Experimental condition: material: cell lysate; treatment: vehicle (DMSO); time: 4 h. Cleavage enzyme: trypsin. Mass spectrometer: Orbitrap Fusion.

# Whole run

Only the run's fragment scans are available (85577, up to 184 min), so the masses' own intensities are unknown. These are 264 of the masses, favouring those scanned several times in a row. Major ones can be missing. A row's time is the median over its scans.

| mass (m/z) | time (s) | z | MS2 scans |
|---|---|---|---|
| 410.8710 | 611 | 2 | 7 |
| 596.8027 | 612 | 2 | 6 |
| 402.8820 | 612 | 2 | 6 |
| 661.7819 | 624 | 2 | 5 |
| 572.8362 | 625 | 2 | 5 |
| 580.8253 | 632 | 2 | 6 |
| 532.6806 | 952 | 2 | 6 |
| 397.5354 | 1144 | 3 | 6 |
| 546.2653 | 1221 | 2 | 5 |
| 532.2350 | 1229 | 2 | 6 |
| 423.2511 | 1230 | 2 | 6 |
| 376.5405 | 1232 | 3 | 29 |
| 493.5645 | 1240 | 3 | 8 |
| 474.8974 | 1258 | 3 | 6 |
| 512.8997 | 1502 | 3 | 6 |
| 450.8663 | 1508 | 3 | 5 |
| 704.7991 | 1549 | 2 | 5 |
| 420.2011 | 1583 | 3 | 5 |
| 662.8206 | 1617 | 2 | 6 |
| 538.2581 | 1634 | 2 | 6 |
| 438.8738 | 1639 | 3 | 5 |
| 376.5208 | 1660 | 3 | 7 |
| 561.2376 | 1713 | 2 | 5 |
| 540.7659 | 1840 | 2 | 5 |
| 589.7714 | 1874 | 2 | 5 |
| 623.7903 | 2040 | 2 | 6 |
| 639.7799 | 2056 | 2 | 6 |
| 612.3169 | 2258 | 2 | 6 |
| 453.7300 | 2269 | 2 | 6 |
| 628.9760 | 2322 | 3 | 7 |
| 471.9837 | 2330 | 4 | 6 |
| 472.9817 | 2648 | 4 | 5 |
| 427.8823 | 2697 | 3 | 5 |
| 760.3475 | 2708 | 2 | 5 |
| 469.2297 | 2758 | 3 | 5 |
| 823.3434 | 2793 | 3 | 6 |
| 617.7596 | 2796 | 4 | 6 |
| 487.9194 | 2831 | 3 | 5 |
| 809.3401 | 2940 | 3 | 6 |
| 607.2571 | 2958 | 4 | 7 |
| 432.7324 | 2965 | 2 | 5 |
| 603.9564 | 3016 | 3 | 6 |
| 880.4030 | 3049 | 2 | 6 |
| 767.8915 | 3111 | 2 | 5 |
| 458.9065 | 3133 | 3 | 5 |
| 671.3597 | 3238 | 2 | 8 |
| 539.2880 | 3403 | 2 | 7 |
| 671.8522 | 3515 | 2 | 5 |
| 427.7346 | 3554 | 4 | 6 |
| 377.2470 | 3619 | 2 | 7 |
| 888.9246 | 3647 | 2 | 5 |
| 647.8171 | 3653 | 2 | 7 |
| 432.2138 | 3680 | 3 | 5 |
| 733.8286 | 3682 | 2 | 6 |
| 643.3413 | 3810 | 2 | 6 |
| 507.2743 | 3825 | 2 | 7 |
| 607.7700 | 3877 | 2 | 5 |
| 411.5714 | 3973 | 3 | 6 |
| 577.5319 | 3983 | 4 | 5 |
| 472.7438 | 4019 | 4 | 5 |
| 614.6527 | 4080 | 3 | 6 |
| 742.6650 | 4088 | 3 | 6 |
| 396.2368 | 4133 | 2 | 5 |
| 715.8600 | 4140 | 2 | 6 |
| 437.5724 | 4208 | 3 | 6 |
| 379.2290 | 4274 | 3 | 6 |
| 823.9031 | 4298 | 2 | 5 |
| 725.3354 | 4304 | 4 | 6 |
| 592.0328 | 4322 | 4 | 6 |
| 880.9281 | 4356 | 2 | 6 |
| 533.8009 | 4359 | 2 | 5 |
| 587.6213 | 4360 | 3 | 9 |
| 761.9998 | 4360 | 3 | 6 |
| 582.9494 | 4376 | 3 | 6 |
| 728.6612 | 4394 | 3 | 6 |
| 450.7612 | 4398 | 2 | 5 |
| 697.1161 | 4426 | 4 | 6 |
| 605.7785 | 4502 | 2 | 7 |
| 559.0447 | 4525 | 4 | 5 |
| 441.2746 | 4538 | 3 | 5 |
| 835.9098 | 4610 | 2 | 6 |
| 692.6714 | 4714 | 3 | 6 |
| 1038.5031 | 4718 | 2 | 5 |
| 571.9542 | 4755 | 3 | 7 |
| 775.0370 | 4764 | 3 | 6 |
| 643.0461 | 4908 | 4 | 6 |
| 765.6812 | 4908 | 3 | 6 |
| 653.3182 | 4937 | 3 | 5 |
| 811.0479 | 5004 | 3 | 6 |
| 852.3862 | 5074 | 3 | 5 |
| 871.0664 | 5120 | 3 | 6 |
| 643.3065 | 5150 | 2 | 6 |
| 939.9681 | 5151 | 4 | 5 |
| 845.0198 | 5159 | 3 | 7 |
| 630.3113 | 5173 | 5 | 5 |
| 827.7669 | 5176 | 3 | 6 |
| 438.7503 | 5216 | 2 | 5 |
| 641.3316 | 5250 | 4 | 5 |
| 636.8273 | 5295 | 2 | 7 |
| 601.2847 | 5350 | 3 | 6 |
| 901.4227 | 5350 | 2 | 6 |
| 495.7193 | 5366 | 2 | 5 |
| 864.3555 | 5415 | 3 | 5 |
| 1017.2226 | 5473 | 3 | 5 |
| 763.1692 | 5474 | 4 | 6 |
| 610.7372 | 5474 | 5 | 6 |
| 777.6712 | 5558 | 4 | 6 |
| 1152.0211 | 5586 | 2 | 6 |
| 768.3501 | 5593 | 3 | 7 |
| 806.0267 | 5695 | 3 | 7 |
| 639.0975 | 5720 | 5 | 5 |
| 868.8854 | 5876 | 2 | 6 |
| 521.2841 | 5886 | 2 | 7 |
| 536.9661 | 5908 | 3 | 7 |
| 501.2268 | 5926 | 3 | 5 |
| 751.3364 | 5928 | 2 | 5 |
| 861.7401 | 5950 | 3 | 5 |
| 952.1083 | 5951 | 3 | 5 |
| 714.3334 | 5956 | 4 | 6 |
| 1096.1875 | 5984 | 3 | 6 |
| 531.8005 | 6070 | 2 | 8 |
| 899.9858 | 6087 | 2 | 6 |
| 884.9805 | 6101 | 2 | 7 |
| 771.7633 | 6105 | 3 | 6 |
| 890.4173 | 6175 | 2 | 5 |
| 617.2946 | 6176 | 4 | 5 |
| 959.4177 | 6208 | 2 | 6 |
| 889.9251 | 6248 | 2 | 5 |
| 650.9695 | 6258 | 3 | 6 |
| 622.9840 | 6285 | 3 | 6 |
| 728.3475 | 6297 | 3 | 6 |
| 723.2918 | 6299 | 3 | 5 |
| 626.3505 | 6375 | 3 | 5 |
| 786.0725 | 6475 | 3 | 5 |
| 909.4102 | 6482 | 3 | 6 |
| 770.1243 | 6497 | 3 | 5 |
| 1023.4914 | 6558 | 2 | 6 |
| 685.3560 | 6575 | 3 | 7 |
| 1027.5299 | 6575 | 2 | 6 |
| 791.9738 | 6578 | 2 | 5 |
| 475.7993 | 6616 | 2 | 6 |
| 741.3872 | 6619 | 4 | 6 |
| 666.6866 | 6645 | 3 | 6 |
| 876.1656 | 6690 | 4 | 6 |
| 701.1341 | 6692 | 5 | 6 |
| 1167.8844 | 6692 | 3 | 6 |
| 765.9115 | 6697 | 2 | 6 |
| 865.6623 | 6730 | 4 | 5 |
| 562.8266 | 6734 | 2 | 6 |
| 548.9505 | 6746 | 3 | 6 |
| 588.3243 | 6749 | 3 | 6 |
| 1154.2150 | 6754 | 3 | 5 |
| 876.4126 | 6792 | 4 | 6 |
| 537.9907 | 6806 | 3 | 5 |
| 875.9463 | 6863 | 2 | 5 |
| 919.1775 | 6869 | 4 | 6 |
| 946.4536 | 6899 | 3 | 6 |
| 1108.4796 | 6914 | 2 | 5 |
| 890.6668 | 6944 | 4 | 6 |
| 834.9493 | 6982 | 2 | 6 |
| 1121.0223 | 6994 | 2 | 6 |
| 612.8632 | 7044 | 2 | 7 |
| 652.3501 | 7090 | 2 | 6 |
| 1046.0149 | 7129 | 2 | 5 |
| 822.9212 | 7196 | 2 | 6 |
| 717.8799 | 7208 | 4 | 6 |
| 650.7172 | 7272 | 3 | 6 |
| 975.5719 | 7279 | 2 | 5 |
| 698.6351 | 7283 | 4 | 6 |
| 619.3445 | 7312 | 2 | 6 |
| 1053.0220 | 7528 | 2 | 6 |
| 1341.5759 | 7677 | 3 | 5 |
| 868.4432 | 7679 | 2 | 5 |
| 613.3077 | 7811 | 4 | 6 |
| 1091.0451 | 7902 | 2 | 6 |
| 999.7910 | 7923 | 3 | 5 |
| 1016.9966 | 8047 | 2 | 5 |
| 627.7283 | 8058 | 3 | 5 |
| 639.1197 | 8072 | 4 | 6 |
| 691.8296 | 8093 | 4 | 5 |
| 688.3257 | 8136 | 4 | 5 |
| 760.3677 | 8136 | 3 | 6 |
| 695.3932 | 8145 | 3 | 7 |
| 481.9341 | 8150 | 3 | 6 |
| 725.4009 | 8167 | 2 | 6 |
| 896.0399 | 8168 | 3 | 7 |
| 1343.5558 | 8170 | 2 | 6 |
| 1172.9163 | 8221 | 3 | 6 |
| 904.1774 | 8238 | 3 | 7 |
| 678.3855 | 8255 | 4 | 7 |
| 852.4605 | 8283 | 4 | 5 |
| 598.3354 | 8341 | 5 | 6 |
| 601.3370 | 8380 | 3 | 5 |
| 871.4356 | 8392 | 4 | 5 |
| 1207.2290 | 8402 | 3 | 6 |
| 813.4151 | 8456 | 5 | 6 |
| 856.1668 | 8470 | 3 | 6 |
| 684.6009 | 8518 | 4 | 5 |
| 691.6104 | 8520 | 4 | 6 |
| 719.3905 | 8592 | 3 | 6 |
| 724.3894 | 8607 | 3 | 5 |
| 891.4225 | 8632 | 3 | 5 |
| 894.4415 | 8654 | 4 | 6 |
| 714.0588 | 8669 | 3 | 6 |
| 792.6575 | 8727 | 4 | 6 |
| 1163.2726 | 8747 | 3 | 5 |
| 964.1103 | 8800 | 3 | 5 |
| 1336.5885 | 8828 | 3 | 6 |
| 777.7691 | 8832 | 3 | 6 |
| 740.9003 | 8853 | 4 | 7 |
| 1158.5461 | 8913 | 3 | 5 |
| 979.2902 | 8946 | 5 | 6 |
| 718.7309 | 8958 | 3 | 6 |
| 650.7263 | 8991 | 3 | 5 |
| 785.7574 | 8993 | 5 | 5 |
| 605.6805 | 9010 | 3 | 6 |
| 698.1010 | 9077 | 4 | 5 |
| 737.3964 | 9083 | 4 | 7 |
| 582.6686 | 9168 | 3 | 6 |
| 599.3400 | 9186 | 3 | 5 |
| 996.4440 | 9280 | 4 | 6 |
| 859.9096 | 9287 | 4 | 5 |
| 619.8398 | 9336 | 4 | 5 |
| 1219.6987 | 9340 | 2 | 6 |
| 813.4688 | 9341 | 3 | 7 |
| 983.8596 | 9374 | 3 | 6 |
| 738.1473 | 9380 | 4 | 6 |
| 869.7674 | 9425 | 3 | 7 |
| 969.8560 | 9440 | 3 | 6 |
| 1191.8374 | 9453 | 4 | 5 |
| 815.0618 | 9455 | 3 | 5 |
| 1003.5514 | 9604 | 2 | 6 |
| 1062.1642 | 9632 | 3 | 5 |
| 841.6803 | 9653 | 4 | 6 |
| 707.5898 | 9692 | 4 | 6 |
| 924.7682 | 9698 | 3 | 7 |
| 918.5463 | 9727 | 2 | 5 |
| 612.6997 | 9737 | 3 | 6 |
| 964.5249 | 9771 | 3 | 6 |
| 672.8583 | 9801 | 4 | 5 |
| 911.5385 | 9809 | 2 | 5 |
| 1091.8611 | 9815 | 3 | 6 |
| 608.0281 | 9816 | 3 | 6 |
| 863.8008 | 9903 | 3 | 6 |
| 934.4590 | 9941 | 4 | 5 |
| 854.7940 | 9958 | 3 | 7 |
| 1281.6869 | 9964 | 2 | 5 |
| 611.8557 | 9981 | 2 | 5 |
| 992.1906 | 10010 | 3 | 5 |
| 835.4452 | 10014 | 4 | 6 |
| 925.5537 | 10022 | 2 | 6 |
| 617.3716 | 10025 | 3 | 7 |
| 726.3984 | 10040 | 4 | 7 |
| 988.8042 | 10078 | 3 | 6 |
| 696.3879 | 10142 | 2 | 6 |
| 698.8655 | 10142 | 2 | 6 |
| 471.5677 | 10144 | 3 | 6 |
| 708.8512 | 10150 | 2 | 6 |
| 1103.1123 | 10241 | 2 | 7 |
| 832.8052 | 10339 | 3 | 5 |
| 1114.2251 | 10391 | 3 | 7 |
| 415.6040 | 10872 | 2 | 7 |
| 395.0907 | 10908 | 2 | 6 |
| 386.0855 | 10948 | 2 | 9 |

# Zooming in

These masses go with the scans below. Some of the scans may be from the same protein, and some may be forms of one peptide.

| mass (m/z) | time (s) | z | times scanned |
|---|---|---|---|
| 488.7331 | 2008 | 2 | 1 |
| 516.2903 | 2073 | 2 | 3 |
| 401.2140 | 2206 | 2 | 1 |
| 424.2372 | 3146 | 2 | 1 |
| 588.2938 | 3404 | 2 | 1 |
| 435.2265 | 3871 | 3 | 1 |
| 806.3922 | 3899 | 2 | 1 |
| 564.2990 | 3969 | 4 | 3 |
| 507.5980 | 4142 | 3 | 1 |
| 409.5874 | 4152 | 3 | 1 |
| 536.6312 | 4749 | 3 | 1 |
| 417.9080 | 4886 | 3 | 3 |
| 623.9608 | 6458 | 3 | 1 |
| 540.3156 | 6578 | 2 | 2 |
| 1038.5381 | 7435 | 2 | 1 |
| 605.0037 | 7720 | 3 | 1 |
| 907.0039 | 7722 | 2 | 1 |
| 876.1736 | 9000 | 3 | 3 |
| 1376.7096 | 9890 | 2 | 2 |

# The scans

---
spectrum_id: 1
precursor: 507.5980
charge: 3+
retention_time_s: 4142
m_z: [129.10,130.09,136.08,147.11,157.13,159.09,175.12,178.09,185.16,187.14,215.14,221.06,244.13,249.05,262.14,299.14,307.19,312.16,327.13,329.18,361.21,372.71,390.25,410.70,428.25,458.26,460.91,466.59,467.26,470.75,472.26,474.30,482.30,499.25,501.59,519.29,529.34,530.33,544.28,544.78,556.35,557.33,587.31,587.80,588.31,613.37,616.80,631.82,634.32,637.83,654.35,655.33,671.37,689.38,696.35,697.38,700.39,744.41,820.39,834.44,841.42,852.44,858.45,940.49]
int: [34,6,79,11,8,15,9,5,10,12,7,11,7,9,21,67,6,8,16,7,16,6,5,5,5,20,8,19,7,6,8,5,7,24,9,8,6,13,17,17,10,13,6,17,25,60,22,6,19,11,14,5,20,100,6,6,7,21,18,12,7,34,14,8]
Interpreted peaks:
y1 +R 175.12
y3 +SK 390.25
y4 +E 519.29
y5 +D 634.32
y6 +W 820.39
y6++ 410.70
y10++ 631.82
y11++ +E 696.35
b5 587.31
b6 +L 700.39
p-NH3+++ 501.59
imm W 159.09
b5 iso1 588.31
Peptide: KELDTLWDESKR with an M+1 precursor - 90%
Source protein: Nicotinate phosphoribosyltransferase (pncB, C0D3Q3, [Clostridium] asparagiforme)

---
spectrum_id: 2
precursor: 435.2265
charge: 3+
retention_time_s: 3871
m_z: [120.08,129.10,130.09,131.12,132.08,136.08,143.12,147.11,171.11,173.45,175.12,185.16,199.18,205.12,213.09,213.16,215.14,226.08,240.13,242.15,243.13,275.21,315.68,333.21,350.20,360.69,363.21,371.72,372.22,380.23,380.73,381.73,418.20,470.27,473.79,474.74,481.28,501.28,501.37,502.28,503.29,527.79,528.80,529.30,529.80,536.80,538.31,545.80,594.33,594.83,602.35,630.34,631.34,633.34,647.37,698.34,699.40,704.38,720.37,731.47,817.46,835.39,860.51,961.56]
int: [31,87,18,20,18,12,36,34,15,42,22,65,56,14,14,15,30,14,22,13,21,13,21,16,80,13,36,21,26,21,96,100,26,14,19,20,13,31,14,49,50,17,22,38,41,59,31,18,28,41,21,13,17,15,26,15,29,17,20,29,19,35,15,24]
Interpreted peaks:
y1 +K 147.11
y3 +VS 333.21
y4 +H 470.27
y5 +Y 633.34
y6 +S 720.37
y6++ 360.69
y7 +D 835.39
y7++ 418.20
y8++ +L 474.74
y1-H2O 129.10
y1-NH3 130.09
b2-NH3 226.08
imm Y 136.08
Peptide: NQLLDSYHVSK - 90%
Source protein: Nicotinate phosphoribosyltransferase (pncB, C0D3Q3, [Clostridium] asparagiforme)

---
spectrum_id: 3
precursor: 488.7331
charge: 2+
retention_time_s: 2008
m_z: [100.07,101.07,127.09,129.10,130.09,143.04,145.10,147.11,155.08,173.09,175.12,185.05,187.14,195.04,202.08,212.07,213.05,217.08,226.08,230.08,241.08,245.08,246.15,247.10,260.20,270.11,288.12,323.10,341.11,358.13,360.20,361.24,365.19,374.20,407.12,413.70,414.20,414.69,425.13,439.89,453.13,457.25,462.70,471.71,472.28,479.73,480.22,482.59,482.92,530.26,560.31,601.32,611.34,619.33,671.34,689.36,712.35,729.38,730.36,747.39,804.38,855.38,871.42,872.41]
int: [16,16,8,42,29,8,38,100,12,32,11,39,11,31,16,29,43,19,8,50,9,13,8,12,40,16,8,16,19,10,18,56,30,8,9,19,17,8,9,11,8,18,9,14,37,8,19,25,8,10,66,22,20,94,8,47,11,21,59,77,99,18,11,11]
Interpreted peaks:
y1 +K 147.11
y2 +L 260.20
y3 +T 361.24
y5 +EE 619.33
y6 +Q 747.39
y6++ 374.20
b2 +DN 230.08
b3 +Q 358.13
y1-H2O 129.10
y1-NH3 130.09
y4-H2O 472.28
y5-H2O 601.32
y6-H2O 729.38
y6-NH3 730.36
y6-H2O++ 365.19
b2-H2O 212.07
b2-NH3 213.05
b3-NH3 341.11
a2 202.08
p-NH3++ 480.22
imm Q 101.07
Peptide: DNQEETLK - 85%
Source protein: NrtA/SsuA/CpmA family ABC transporter substrate-binding protein (WMQ36_09740, A0ABV1D4E4, Enterocloster hominis)

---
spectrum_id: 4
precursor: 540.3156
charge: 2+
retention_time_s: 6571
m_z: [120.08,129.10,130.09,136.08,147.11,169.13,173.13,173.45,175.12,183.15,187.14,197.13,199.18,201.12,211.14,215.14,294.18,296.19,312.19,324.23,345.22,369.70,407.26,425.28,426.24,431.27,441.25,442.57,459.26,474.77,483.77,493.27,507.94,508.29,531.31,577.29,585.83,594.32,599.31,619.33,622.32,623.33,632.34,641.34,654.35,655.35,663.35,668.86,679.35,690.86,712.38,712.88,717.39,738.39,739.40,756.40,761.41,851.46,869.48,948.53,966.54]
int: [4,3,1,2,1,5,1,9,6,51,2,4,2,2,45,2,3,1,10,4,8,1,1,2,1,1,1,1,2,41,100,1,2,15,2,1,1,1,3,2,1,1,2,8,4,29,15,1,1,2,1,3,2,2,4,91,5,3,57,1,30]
Interpreted peaks:
y1 +R 175.12
y3 +GI 345.22
y4 +Y 508.29
y5 +F 655.35
y6 +T 756.40
y7 +L 869.48
y8 +P 966.54
y8++ 483.77
b2 +IP 211.14
b3 +L 324.23
b4 +T 425.28
y6-H2O 738.39
y6-H2O++ 369.70
y8-H2O 948.53
y8-H2O++ 474.77
b4-H2O 407.26
a2 183.15
p-H2O++ 531.31
int(LT-CO) 187.14
int(LT-H2O) 197.13
int(LT) 215.14
int(PLT-H2O) 294.18
int(PLT) 312.19
int(PLTF) 459.26
int(PLTFY) 622.32
int(PLTFYG) 679.35
imm F 120.08
imm Y 136.08
Peptide: IPLTFYGIR - 99%
Source protein: Nicotinate phosphoribosyltransferase (pncB, C0D3Q3, [Clostridium] asparagiforme)

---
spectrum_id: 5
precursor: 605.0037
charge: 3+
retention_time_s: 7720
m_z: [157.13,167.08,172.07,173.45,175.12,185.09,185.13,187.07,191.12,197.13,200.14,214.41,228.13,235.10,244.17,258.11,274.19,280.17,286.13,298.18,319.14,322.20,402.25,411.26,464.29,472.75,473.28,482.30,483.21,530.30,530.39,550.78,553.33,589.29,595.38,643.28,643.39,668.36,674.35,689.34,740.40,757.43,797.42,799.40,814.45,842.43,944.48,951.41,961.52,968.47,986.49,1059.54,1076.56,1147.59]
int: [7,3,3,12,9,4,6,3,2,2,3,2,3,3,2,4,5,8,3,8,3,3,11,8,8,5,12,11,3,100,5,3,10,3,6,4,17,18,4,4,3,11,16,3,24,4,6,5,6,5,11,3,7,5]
Interpreted peaks:
y1 +R 175.12
y2 +V 274.19
y3 +Q 402.25
y4 +A 473.28
y5 +G 530.30
y6 +L 643.39
y6++ 322.20
y7 +N 757.43
y8 +G 814.45
y9 +F 961.52
y10 +D 1076.56
y11 +A 1147.59
b2 +LA 185.13
b5 +PSI 482.30
b6 +L 595.38
y7-NH3 740.40
y8-NH3 797.42
y9-NH3++ 472.75
b5-H2O 464.29
a2 157.13
int(PS-H2O) 167.08
int(GN) 172.07
int(PS) 185.09
int(AD) 187.07
int(NL-CO) 200.14
int(NL) 228.13
int(AAD) 258.11
int(PSI-H2O) 280.17
int(PSI) 298.18
int(FGN) 319.14
int(PSIL) 411.26
int(PSILAA) 553.33
Peptide: LAPSILAADFGNLGAQVR - 99%
Source protein: Ribulose-phosphate 3-epimerase (rpe, A0ABV1DHC6, Enterocloster hominis)

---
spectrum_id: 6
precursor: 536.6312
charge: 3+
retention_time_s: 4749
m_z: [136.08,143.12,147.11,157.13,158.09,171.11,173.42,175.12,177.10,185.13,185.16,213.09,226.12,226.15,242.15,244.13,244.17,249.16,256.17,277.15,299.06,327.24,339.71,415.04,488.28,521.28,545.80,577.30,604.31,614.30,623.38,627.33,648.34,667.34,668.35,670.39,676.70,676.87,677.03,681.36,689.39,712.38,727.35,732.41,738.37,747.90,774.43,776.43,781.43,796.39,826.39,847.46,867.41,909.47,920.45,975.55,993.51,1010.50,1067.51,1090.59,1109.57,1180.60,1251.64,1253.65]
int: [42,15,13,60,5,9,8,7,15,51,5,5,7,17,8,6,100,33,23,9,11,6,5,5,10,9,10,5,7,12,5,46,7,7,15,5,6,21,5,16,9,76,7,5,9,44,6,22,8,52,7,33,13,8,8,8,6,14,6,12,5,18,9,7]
Interpreted peaks:
y1 +K 147.11
y2 +P 244.17
y6 689.39
y7 +S 776.43
y8 +A 847.46
y9 +K 975.55
y9++ 488.28
y10 +D 1090.59
y10++ 545.80
y11 +Y 1253.65
y11++ 627.33
y12++ +V 676.87
y13++ +A 712.38
y14++ +A 747.90
b2 +LA 185.13
b3 +A 256.17
b12 1251.64
y2-H2O 226.15
y12-NH3++ 668.35
a2 157.13
int(AV-CO) 143.12
int(AV) 171.11
int(AAV) 242.15
imm Y 136.08
Peptide: LAAVYDKASGQFIPK - 99%
Source protein: Nicotinate phosphoribosyltransferase (pncB, C0D3Q3, [Clostridium] asparagiforme)

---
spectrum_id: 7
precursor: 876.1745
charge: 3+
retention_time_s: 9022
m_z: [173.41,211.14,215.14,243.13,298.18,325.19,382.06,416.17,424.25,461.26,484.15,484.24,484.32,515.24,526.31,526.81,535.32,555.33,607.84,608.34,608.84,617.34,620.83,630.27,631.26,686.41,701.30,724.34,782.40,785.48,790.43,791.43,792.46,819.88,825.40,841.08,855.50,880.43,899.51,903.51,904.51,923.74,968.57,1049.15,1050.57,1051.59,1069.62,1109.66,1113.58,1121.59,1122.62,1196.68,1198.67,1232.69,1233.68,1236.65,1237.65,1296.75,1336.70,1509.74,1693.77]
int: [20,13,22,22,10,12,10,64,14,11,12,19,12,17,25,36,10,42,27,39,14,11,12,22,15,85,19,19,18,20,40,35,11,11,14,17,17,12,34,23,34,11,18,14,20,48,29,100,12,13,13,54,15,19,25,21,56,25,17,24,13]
Interpreted peaks:
y6 686.41
y7 +V 785.48
y8 +N 899.51
y10 +PL 1109.66
y10++ 555.33
y11 +S 1196.68
b6 515.24
b9 +KLV 855.50
b10 +L 968.57
b11 +T 1069.62
b11++ 535.32
b12 +Y 1232.69
y4-H2O 484.32
b11-H2O++ 526.31
b11-NH3++ 526.81
b12-H2O++ 607.84
b12-NH3++ 608.34
int(SPL) 298.18
int(PLN) 325.19
int(PLNV) 424.25
Peptide: AASGIDKLVLTYVVSPLNVPSIIEK - 90%
Source protein: NrtA/SsuA/CpmA family ABC transporter substrate-binding protein (WMQ36_09740, A0ABV1D4E4, Enterocloster hominis)

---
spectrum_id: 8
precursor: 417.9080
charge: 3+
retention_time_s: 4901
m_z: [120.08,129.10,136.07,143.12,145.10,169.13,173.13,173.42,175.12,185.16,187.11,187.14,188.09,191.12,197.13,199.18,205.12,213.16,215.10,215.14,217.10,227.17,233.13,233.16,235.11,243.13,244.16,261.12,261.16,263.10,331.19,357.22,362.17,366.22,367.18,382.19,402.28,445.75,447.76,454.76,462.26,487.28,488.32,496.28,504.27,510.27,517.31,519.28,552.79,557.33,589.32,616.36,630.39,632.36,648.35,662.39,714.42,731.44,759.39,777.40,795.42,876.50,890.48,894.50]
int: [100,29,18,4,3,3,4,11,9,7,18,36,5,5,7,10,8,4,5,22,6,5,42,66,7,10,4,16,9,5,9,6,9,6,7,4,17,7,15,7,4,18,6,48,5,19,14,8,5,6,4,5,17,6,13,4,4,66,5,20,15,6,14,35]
Interpreted peaks:
y1 +R 175.12
y3 +KV 402.28
y4 +D 517.31
y5 +L 630.39
y6 +T 731.44
y6++ 366.22
y7 +Y 894.50
y7++ 447.76
y8++ +P 496.28
y8+++ 331.19
b2 +FI 261.16
y6-H2O++ 357.22
y7-H2O 876.50
y8-H2O++ 487.28
a2 233.16
int(TL-CO) 187.14
int(TL-H2O) 197.13
int(TL) 215.14
int(PY-CO) 233.13
int(PY) 261.12
int(PYT) 362.17
imm F 120.08
imm Y 136.07
Peptide: FIPYTLDKVR - 99%
Source protein: Ribulose-phosphate 3-epimerase (rpe, A0ABV1DHC6, Enterocloster hominis)

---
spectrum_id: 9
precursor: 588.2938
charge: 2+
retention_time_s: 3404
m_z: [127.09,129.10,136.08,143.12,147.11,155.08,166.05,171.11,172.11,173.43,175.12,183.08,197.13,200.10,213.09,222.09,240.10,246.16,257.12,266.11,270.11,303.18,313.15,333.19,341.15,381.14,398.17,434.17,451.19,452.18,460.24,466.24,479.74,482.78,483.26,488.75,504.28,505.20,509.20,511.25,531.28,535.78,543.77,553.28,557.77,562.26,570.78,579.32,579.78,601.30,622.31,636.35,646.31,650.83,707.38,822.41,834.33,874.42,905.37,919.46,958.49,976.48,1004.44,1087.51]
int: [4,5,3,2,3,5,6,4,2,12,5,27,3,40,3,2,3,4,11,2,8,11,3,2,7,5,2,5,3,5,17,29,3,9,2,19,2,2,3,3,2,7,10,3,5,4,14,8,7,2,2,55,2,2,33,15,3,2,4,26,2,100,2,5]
Interpreted peaks:
y1 +R 175.12
y2 +A 246.16
y3 +G 303.18
y4 +Y 466.24
y5 +I 579.32
y6 +G 636.35
y7 +A 707.38
y8 +D 822.41
y9 +P 919.46
y9++ 460.24
y10 +G 976.48
y10++ 488.75
b2 +AQ 200.10
b3 +G 257.12
y10-H2O++ 479.74
y11-NH3 1087.51
y11-H2O++ 543.77
b2-NH3 183.08
b3-NH3 240.10
b5-H2O 451.19
b5-NH3 452.18
a2 172.11
p-NH3++ 579.78
int(GP-CO) 127.09
int(GI-CO) 143.12
int(GP) 155.08
int(GI) 171.11
int(PD) 213.09
int(GPD) 270.11
int(GPDA) 341.15
int(QGPD) 398.17
imm Y 136.08
Peptide: AQGPDAGIYGAR - 99%
Source protein: Nicotinate phosphoribosyltransferase (pncB, C0D3Q3, [Clostridium] asparagiforme)

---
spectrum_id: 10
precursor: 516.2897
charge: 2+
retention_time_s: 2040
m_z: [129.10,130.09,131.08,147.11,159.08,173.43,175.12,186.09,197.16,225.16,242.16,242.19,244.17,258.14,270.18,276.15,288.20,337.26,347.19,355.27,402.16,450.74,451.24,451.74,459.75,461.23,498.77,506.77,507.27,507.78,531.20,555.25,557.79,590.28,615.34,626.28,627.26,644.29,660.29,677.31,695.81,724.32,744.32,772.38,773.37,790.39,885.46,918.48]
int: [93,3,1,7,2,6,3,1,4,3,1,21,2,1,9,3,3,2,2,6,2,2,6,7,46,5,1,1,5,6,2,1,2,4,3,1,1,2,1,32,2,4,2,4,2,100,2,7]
Interpreted peaks:
y1 +K 147.11
y2 +E 276.15
y3 +A 347.19
y4 +N 461.23
y5 +E 590.28
y6 +S 677.31
y7 +L 790.39
y8 +K 918.48
y8++ 459.75
b2 +IK 242.19
b3 +L 355.27
b8 885.46
y1-H2O 129.10
y1-NH3 130.09
y2-H2O 258.14
y6-NH3 660.29
y7-H2O 772.38
y7-NH3 773.37
y8-H2O++ 450.74
y8-NH3++ 451.24
b2-NH3 225.16
b3-H2O 337.26
p-NH3++ 507.78
int(NA) 186.09
int(SENA) 402.16
y8-NH3++ iso1 451.74
Peptide: IKLSENAEK - 99%
Source protein: Nicotinate phosphoribosyltransferase (pncB, C0D3Q3, [Clostridium] asparagiforme)

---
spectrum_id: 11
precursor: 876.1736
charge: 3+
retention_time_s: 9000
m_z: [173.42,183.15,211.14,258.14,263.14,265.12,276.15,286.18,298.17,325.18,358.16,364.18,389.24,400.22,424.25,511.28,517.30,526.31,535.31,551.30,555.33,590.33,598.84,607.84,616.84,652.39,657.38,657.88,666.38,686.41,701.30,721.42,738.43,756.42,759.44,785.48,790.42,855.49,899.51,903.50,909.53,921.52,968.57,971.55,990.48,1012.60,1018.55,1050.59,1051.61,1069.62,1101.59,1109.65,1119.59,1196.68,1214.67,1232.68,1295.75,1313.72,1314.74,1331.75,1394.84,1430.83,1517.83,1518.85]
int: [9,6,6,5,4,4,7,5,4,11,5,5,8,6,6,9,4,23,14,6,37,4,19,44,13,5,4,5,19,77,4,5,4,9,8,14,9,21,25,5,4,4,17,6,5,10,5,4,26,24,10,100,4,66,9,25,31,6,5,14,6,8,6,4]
The same precursor as scan 7 and at about the same time. The peaks in common include scan 7's b11++, b12, y6, y7, y8, y10, y10++ and y11.
Interpreted peaks:
y2 +EK 276.15
y3 +I 389.24
y6 +PSI 686.41
y7 +V 785.48
y8 +N 899.51
y9 +L 1012.60
y10 +P 1109.65
y10++ 555.33
y11 +S 1196.68
y11++ 598.84
y12 +V 1295.75
b5 400.22
b8 +DKL 756.42
b9 +V 855.49
b10 +L 968.57
b11 +T 1069.62
b11++ 535.31
b12 +Y 1232.68
b12++ 616.84
b13 +V 1331.75
b13++ 666.38
b14 +V 1430.83
b15 +S 1517.83
b15++ 759.44
b18++ +PLN 921.52
y2-H2O 258.14
y5-H2O++ 286.18
y11-NH3++ 590.33
b11-H2O 1051.61
b11-H2O++ 526.31
b12-H2O 1214.67
b12-H2O++ 607.84
b13-NH3 1314.74
b13-H2O++ 657.38
int(PL-CO) 183.15
int(PL) 211.14
int(YV) 263.14
int(TY) 265.12
int(SPL) 298.17
int(PLN) 325.18
int(TYV) 364.18
int(PLNV) 424.25
b13-H2O++ iso1 657.88
Peptide: AASGIDKLVLTYVVSPLNVPSIIEK - 99%
Source protein: NrtA/SsuA/CpmA family ABC transporter substrate-binding protein (WMQ36_09740, A0ABV1D4E4, Enterocloster hominis)

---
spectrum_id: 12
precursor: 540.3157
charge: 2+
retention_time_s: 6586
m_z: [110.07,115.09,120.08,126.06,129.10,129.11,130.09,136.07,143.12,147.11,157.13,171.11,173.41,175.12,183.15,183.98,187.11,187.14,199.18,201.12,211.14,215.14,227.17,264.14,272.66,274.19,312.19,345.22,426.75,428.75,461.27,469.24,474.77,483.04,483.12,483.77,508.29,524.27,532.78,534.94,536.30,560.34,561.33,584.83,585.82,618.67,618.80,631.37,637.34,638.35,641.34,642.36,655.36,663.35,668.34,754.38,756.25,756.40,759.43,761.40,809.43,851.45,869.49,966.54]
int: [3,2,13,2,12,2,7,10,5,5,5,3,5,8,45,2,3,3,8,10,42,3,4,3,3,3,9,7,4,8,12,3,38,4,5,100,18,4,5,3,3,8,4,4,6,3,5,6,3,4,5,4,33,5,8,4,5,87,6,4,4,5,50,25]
Same precursor as scan 4 and at about the same time. Shared peaks include scan 4's y1, y3, y4, y5, y6, y7, y8 and y8++.
Interpreted peaks:
y1 +R 175.12
y3 +GI 345.22
y4 +Y 508.29
y5 +F 655.36
y6 +T 756.40
y7 +L 869.49
y8 +P 966.54
y8++ 483.77
b2 +IP 211.14
y8-H2O++ 474.77
a2 183.15
int(GI-CO) 143.12
int(GI) 171.11
int(LT-CO) 187.14
int(LT) 215.14
int(PLT) 312.19
imm F 120.08
imm Y 136.07
Peptide: IPLTFYGIR - 99%
Source protein: Nicotinate phosphoribosyltransferase (pncB, C0D3Q3, [Clostridium] asparagiforme)

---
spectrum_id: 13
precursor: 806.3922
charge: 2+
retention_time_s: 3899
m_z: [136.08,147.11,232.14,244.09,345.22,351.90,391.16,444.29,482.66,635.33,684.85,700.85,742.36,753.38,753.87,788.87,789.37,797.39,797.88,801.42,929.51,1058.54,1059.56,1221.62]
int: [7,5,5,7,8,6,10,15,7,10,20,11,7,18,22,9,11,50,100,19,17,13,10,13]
Interpreted peaks:
y2 +GR 232.14
y3 +I 345.22
y4 +V 444.29
y7 +NQD 801.42
y8 +K 929.51
y9 +E 1058.54
y10 +Y 1221.62
y11++ +F 684.85
y12++ +D 742.36
b2 +QD 244.09
b3 +F 391.16
p-H2O++ 797.39
p-NH3++ 797.88
imm Y 136.08
Peptide: QDFYEKNQDVIGR - 99%
Source protein: NrtA/SsuA/CpmA family ABC transporter substrate-binding protein (WMQ36_09740, A0ABV1D4E4, Enterocloster hominis)

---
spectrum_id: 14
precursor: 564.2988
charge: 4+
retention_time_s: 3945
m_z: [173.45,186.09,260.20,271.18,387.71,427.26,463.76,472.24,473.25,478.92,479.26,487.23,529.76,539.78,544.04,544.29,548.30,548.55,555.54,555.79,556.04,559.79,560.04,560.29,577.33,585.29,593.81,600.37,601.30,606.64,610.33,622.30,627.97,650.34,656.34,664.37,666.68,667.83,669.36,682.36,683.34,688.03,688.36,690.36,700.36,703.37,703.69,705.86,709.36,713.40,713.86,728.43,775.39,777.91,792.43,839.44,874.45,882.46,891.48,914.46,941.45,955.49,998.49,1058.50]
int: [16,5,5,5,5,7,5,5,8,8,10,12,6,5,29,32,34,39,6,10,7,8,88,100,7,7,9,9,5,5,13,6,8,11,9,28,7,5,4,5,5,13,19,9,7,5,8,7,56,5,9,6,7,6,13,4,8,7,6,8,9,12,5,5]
Interpreted peaks: nothing assigned
Peptide: no peptide assigned

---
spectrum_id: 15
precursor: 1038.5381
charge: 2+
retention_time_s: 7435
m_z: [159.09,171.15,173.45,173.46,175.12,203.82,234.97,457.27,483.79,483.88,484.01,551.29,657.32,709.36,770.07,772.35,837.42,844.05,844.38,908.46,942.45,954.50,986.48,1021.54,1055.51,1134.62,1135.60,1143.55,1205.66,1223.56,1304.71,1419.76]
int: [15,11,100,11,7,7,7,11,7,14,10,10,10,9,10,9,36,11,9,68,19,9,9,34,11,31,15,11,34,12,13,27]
Interpreted peaks:
y1 +R 175.12
y6 709.36
y8 +GA 837.42
y9 +A 908.46
y10 +I 1021.54
y11 +L 1134.62
y12 +A 1205.66
y13 +V 1304.71
y14 +D 1419.76
b8 657.32
b9 +D 772.35
b11 +VA 942.45
Peptide: AGLDGGSVDVALIAGATAYQAR - 90%
Source protein: NrtA/SsuA/CpmA family ABC transporter substrate-binding protein (WMQ36_09740, A0ABV1D4E4, Enterocloster hominis)

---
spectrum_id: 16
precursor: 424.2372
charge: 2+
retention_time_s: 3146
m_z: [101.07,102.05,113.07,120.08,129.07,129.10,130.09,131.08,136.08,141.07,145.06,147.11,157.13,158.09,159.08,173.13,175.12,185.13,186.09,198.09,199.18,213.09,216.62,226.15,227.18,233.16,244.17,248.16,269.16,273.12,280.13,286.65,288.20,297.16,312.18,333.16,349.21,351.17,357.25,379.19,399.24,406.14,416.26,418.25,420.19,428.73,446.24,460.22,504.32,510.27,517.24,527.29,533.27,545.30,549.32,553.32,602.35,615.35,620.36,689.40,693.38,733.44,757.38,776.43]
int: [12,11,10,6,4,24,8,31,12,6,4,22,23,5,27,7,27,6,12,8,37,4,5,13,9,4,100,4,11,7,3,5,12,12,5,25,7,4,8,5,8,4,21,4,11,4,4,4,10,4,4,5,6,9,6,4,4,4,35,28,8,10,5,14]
Relative to scan 6, the neutral mass is about 760.41 Da lighter. Recurring here: that scan's y1, y2, y6 and y7.
Interpreted peaks:
y1 +K 147.11
y2 +P 244.17
y3 +I 357.25
y4 +F 504.32
y6 +GQ 689.40
y7 +S 776.43
b2 +AS 159.08
y1-H2O 129.10
y1-NH3 130.09
y2-H2O 226.15
y5-NH3 615.35
b2-H2O 141.07
b3-H2O 198.09
a2 131.08
int(SGQ) 273.12
int(GQF) 333.16
int(SGQF) 420.19
int(GQFI) 446.24
imm Q 101.07
imm F 120.08
Peptide: ASGQFIPK - 99%
Source protein: Nicotinate phosphoribosyltransferase (pncB, C0D3Q3, [Clostridium] asparagiforme)
Likely co-fragmented peptide: LLATVTTK, 2+, precursor 423.77. Ions: b2 227.18, y2 248.16, y3 349.21, y5 549.32, y6 620.36, y7 733.44

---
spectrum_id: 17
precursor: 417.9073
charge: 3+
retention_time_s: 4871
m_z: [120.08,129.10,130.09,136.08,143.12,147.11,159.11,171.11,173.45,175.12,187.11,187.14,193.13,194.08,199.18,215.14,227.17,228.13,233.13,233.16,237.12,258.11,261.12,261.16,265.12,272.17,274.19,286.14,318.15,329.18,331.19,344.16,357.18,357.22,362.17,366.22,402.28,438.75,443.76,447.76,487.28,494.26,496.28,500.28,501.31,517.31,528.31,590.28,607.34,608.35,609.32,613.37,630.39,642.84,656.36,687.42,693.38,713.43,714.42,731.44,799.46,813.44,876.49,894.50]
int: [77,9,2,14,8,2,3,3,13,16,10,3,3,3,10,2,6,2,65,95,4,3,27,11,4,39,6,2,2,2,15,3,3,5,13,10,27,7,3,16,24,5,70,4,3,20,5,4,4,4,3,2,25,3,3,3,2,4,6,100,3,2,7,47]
The same precursor as scan 8. Recurring here: that scan's y4, y5, y6, y6++, y7, y7++, y8++ and y8+++.
Interpreted peaks:
y1 +R 175.12
y2 +V 274.19
y3 +K 402.28
y4 +D 517.31
y5 +L 630.39
y6 +T 731.44
y6++ 366.22
y7 +Y 894.50
y7++ 447.76
y8++ +P 496.28
y8+++ 331.19
b2 +FI 261.16
y3-NH3++ 193.13
y4-NH3 500.28
y5-NH3 613.37
y6-H2O 713.43
y6-NH3 714.42
y6-H2O++ 357.22
y7-H2O 876.49
y7-H2O++ 438.75
y8-H2O++ 487.28
a2 233.16
int(TL-CO) 187.14
int(TL) 215.14
int(PY-CO) 233.13
int(YT-CO) 237.12
int(PY) 261.12
int(YT) 265.12
int(PYT-H2O) 344.16
int(PYT) 362.17
int(PYTLD) 590.28
imm F 120.08
imm Y 136.08
Peptide: FIPYTLDKVR - 99%
Source protein: Ribulose-phosphate 3-epimerase (rpe, A0ABV1DHC6, Enterocloster hominis)

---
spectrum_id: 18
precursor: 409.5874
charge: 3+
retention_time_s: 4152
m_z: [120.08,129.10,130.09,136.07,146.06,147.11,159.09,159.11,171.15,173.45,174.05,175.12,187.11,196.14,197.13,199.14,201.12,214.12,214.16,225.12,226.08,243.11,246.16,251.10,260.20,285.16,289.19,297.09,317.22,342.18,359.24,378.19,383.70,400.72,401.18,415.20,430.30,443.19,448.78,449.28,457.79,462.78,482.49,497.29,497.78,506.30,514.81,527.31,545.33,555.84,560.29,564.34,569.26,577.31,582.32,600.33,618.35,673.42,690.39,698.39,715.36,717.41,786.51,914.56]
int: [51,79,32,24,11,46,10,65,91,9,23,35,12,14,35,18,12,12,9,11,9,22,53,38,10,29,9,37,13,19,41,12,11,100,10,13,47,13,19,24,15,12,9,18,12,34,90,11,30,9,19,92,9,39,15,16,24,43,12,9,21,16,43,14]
Interpreted peaks:
y1 +K 147.11
y2 +L 260.20
y3 +G 317.22
y3++ 159.11
y4 +L 430.30
y5 +D 545.33
y6 +K 673.42
y7 +I 786.51
y8 +Q 914.56
y8++ 457.79
y9++ +N 514.81
y10++ +V 564.34
b2 +VV 199.14
y1-H2O 129.10
y1-NH3 130.09
y5-H2O 527.31
y8-H2O++ 448.78
y8-NH3++ 449.28
y9-NH3++ 506.30
y10-NH3++ 555.84
a2 171.15
int(VN) 214.12
int(NQ) 243.11
int(VNQ) 342.18
Peptide: VVNQIKDLGLK - 99%
Source protein: Ribulose-phosphate 3-epimerase (rpe, A0ABV1DHC6, Enterocloster hominis)

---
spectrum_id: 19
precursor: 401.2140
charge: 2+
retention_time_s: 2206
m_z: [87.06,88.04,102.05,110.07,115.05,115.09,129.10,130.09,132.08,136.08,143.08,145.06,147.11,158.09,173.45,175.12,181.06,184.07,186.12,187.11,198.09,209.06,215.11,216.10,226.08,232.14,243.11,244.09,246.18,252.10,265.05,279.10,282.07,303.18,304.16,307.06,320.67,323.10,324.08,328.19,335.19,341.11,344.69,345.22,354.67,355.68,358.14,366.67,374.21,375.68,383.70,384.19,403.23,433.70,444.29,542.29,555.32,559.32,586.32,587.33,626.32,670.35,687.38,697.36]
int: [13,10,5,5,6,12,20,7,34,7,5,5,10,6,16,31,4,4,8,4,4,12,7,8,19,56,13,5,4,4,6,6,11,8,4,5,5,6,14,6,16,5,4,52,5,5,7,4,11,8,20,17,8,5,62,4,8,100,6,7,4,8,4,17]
Against scan 13, the neutral mass is about 810.36 Da lighter. Shared peaks include that scan's y2, y3 and y4.
Interpreted peaks:
y1 +R 175.12
y2 +G 232.14
y3 +I 345.22
y4 +V 444.29
y5 +D 559.32
y6 +Q 687.38
b2 +NQ 243.11
b3 +D 358.14
y1-NH3 158.09
y3-NH3 328.19
y5-NH3 542.29
y6-NH3 670.35
y6-H2O++ 335.19
b2-NH3 226.08
b3-NH3 341.11
a1 87.06
a2 215.11
int(QD-CO) 216.10
int(QD) 244.09
imm D 88.04
Peptide: NQDVIGR - 99%
Source protein: NrtA/SsuA/CpmA family ABC transporter substrate-binding protein (WMQ36_09740, A0ABV1D4E4, Enterocloster hominis)

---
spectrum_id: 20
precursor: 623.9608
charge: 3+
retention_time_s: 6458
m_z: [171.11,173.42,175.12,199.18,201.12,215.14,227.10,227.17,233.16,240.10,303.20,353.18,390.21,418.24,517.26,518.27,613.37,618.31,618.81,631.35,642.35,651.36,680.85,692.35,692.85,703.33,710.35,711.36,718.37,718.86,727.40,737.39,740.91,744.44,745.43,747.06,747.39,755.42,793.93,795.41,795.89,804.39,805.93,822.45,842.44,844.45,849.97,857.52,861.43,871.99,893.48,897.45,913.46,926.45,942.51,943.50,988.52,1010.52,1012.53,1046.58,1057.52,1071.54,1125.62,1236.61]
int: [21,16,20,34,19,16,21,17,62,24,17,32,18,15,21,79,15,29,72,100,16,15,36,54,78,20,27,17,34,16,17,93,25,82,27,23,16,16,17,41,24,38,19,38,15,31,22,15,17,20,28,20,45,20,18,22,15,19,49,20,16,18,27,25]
Interpreted peaks: nothing assigned
Peptide: no peptide assigned

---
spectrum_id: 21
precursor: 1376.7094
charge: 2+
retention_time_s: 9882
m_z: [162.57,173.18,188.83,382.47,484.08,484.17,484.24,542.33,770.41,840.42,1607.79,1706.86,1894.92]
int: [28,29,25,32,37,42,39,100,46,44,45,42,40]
Interpreted peaks:
y5 542.33
y15 1607.79
y16 +V 1706.86
Peptide: LYPTAC[+58.0055]ILLVDTYDTLNSGVPNAIK - 60%
Source protein: Nicotinate phosphoribosyltransferase (pncB, C0D3Q3, [Clostridium] asparagiforme), if the peptide is right

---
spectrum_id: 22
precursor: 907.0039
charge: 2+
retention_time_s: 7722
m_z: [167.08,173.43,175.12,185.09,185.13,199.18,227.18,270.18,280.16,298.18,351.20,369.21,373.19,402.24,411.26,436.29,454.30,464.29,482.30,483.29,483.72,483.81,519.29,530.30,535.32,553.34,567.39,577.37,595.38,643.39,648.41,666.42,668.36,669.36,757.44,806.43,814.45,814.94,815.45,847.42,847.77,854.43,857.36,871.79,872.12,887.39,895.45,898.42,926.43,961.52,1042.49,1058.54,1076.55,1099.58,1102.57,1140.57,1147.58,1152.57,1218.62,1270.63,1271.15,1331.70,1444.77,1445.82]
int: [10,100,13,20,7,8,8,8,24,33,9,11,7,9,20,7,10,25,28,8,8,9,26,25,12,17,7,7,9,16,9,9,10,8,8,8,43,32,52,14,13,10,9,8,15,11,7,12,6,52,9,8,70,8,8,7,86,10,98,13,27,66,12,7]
The same neutral mass as scan 5, at another charge and at about the same time. The peaks in common include that scan's y3, y5, y6, y7, y8, y9, y10 and y11.
Interpreted peaks:
y1 +R 175.12
y3 +QV 402.24
y5 +GA 530.30
y6 +L 643.39
y7 +N 757.44
y8 +G 814.45
y9 +F 961.52
y10 +D 1076.55
y11 +A 1147.58
y12 +A 1218.62
y13 +L 1331.70
y14 +I 1444.77
y16++ +PS 814.94
b2 +LA 185.13
b4 +PS 369.21
b5 +I 482.30
b6 +L 595.38
b7 +A 666.42
y10-H2O 1058.54
y16-NH3++ 806.43
b4-H2O 351.20
b5-H2O 464.29
b6-H2O 577.37
b7-H2O 648.41
a5 454.30
int(PS-H2O) 167.08
int(PS) 185.09
int(IL-CO) 199.18
int(IL) 227.18
int(PSI-H2O) 280.16
int(PSI) 298.18
int(PSIL) 411.26
int(PSILAA) 553.34
y16++ iso1 815.45
Peptide: LAPSILAADFGNLGAQVR - 99%
Source protein: Ribulose-phosphate 3-epimerase (rpe, A0ABV1DHC6, Enterocloster hominis)

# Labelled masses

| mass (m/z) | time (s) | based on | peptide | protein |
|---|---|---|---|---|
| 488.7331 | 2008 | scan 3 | DNQEETLK | NrtA/SsuA/CpmA family ABC transporter substrate-binding protein (A0ABV1D4E4) |
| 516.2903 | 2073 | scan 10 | IKLSENAEK | pncB |
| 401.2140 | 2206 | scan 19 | NQDVIGR | NrtA/SsuA/CpmA family ABC transporter substrate-binding protein (A0ABV1D4E4) |
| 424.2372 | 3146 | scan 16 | ASGQFIPK | pncB |
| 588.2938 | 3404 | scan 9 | AQGPDAGIYGAR | pncB |
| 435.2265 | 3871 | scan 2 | NQLLDSYHVSK | pncB |
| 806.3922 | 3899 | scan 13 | QDFYEKNQDVIGR | NrtA/SsuA/CpmA family ABC transporter substrate-binding protein (A0ABV1D4E4) |
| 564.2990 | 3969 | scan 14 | unknown | - |
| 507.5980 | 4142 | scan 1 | KELDTLWDESKR with an M+1 precursor | pncB |
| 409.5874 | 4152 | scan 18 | VVNQIKDLGLK | rpe |
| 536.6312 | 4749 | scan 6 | LAAVYDKASGQFIPK | pncB |
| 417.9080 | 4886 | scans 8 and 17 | FIPYTLDKVR | rpe |
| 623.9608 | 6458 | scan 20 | unknown | - |
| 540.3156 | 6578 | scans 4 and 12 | IPLTFYGIR | pncB |
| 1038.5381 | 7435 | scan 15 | AGLDGGSVDVALIAGATAYQAR | NrtA/SsuA/CpmA family ABC transporter substrate-binding protein (A0ABV1D4E4) |
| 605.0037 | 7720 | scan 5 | LAPSILAADFGNLGAQVR | rpe |
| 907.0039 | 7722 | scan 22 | LAPSILAADFGNLGAQVR | rpe |
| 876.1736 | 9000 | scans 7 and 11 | AASGIDKLVLTYVVSPLNVPSIIEK | NrtA/SsuA/CpmA family ABC transporter substrate-binding protein (A0ABV1D4E4) |
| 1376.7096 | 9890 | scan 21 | LYPTAC[+58.0055]ILLVDTYDTLNSGVPNAIK (uncertain) | pncB, if the peptide is right |

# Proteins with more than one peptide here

- Scans 1, 2, 4, 6, 9, 10, 12 and 16: 7 peptides of Nicotinate phosphoribosyltransferase (pncB, C0D3Q3, [Clostridium] asparagiforme). These scans cover residues 161-172, 254-262, 334-357, 445-456 and 476-486 of its 486 residues. Scan 21 may belong here too.
- Scans 3, 7, 11, 13, 15 and 19: 5 peptides of NrtA/SsuA/CpmA family ABC transporter substrate-binding protein (WMQ36_09740, A0ABV1D4E4, Enterocloster hominis). These scans cover residues 71-95, 223-244, 268-280 and 294-301 of its 360 residues.
- Scans 5, 8, 17, 18 and 22: 3 peptides of Ribulose-phosphate 3-epimerase (rpe, A0ABV1DHC6, Enterocloster hominis). These scans cover residues 5-22, 100-110 and 148-157 of its 220 residues.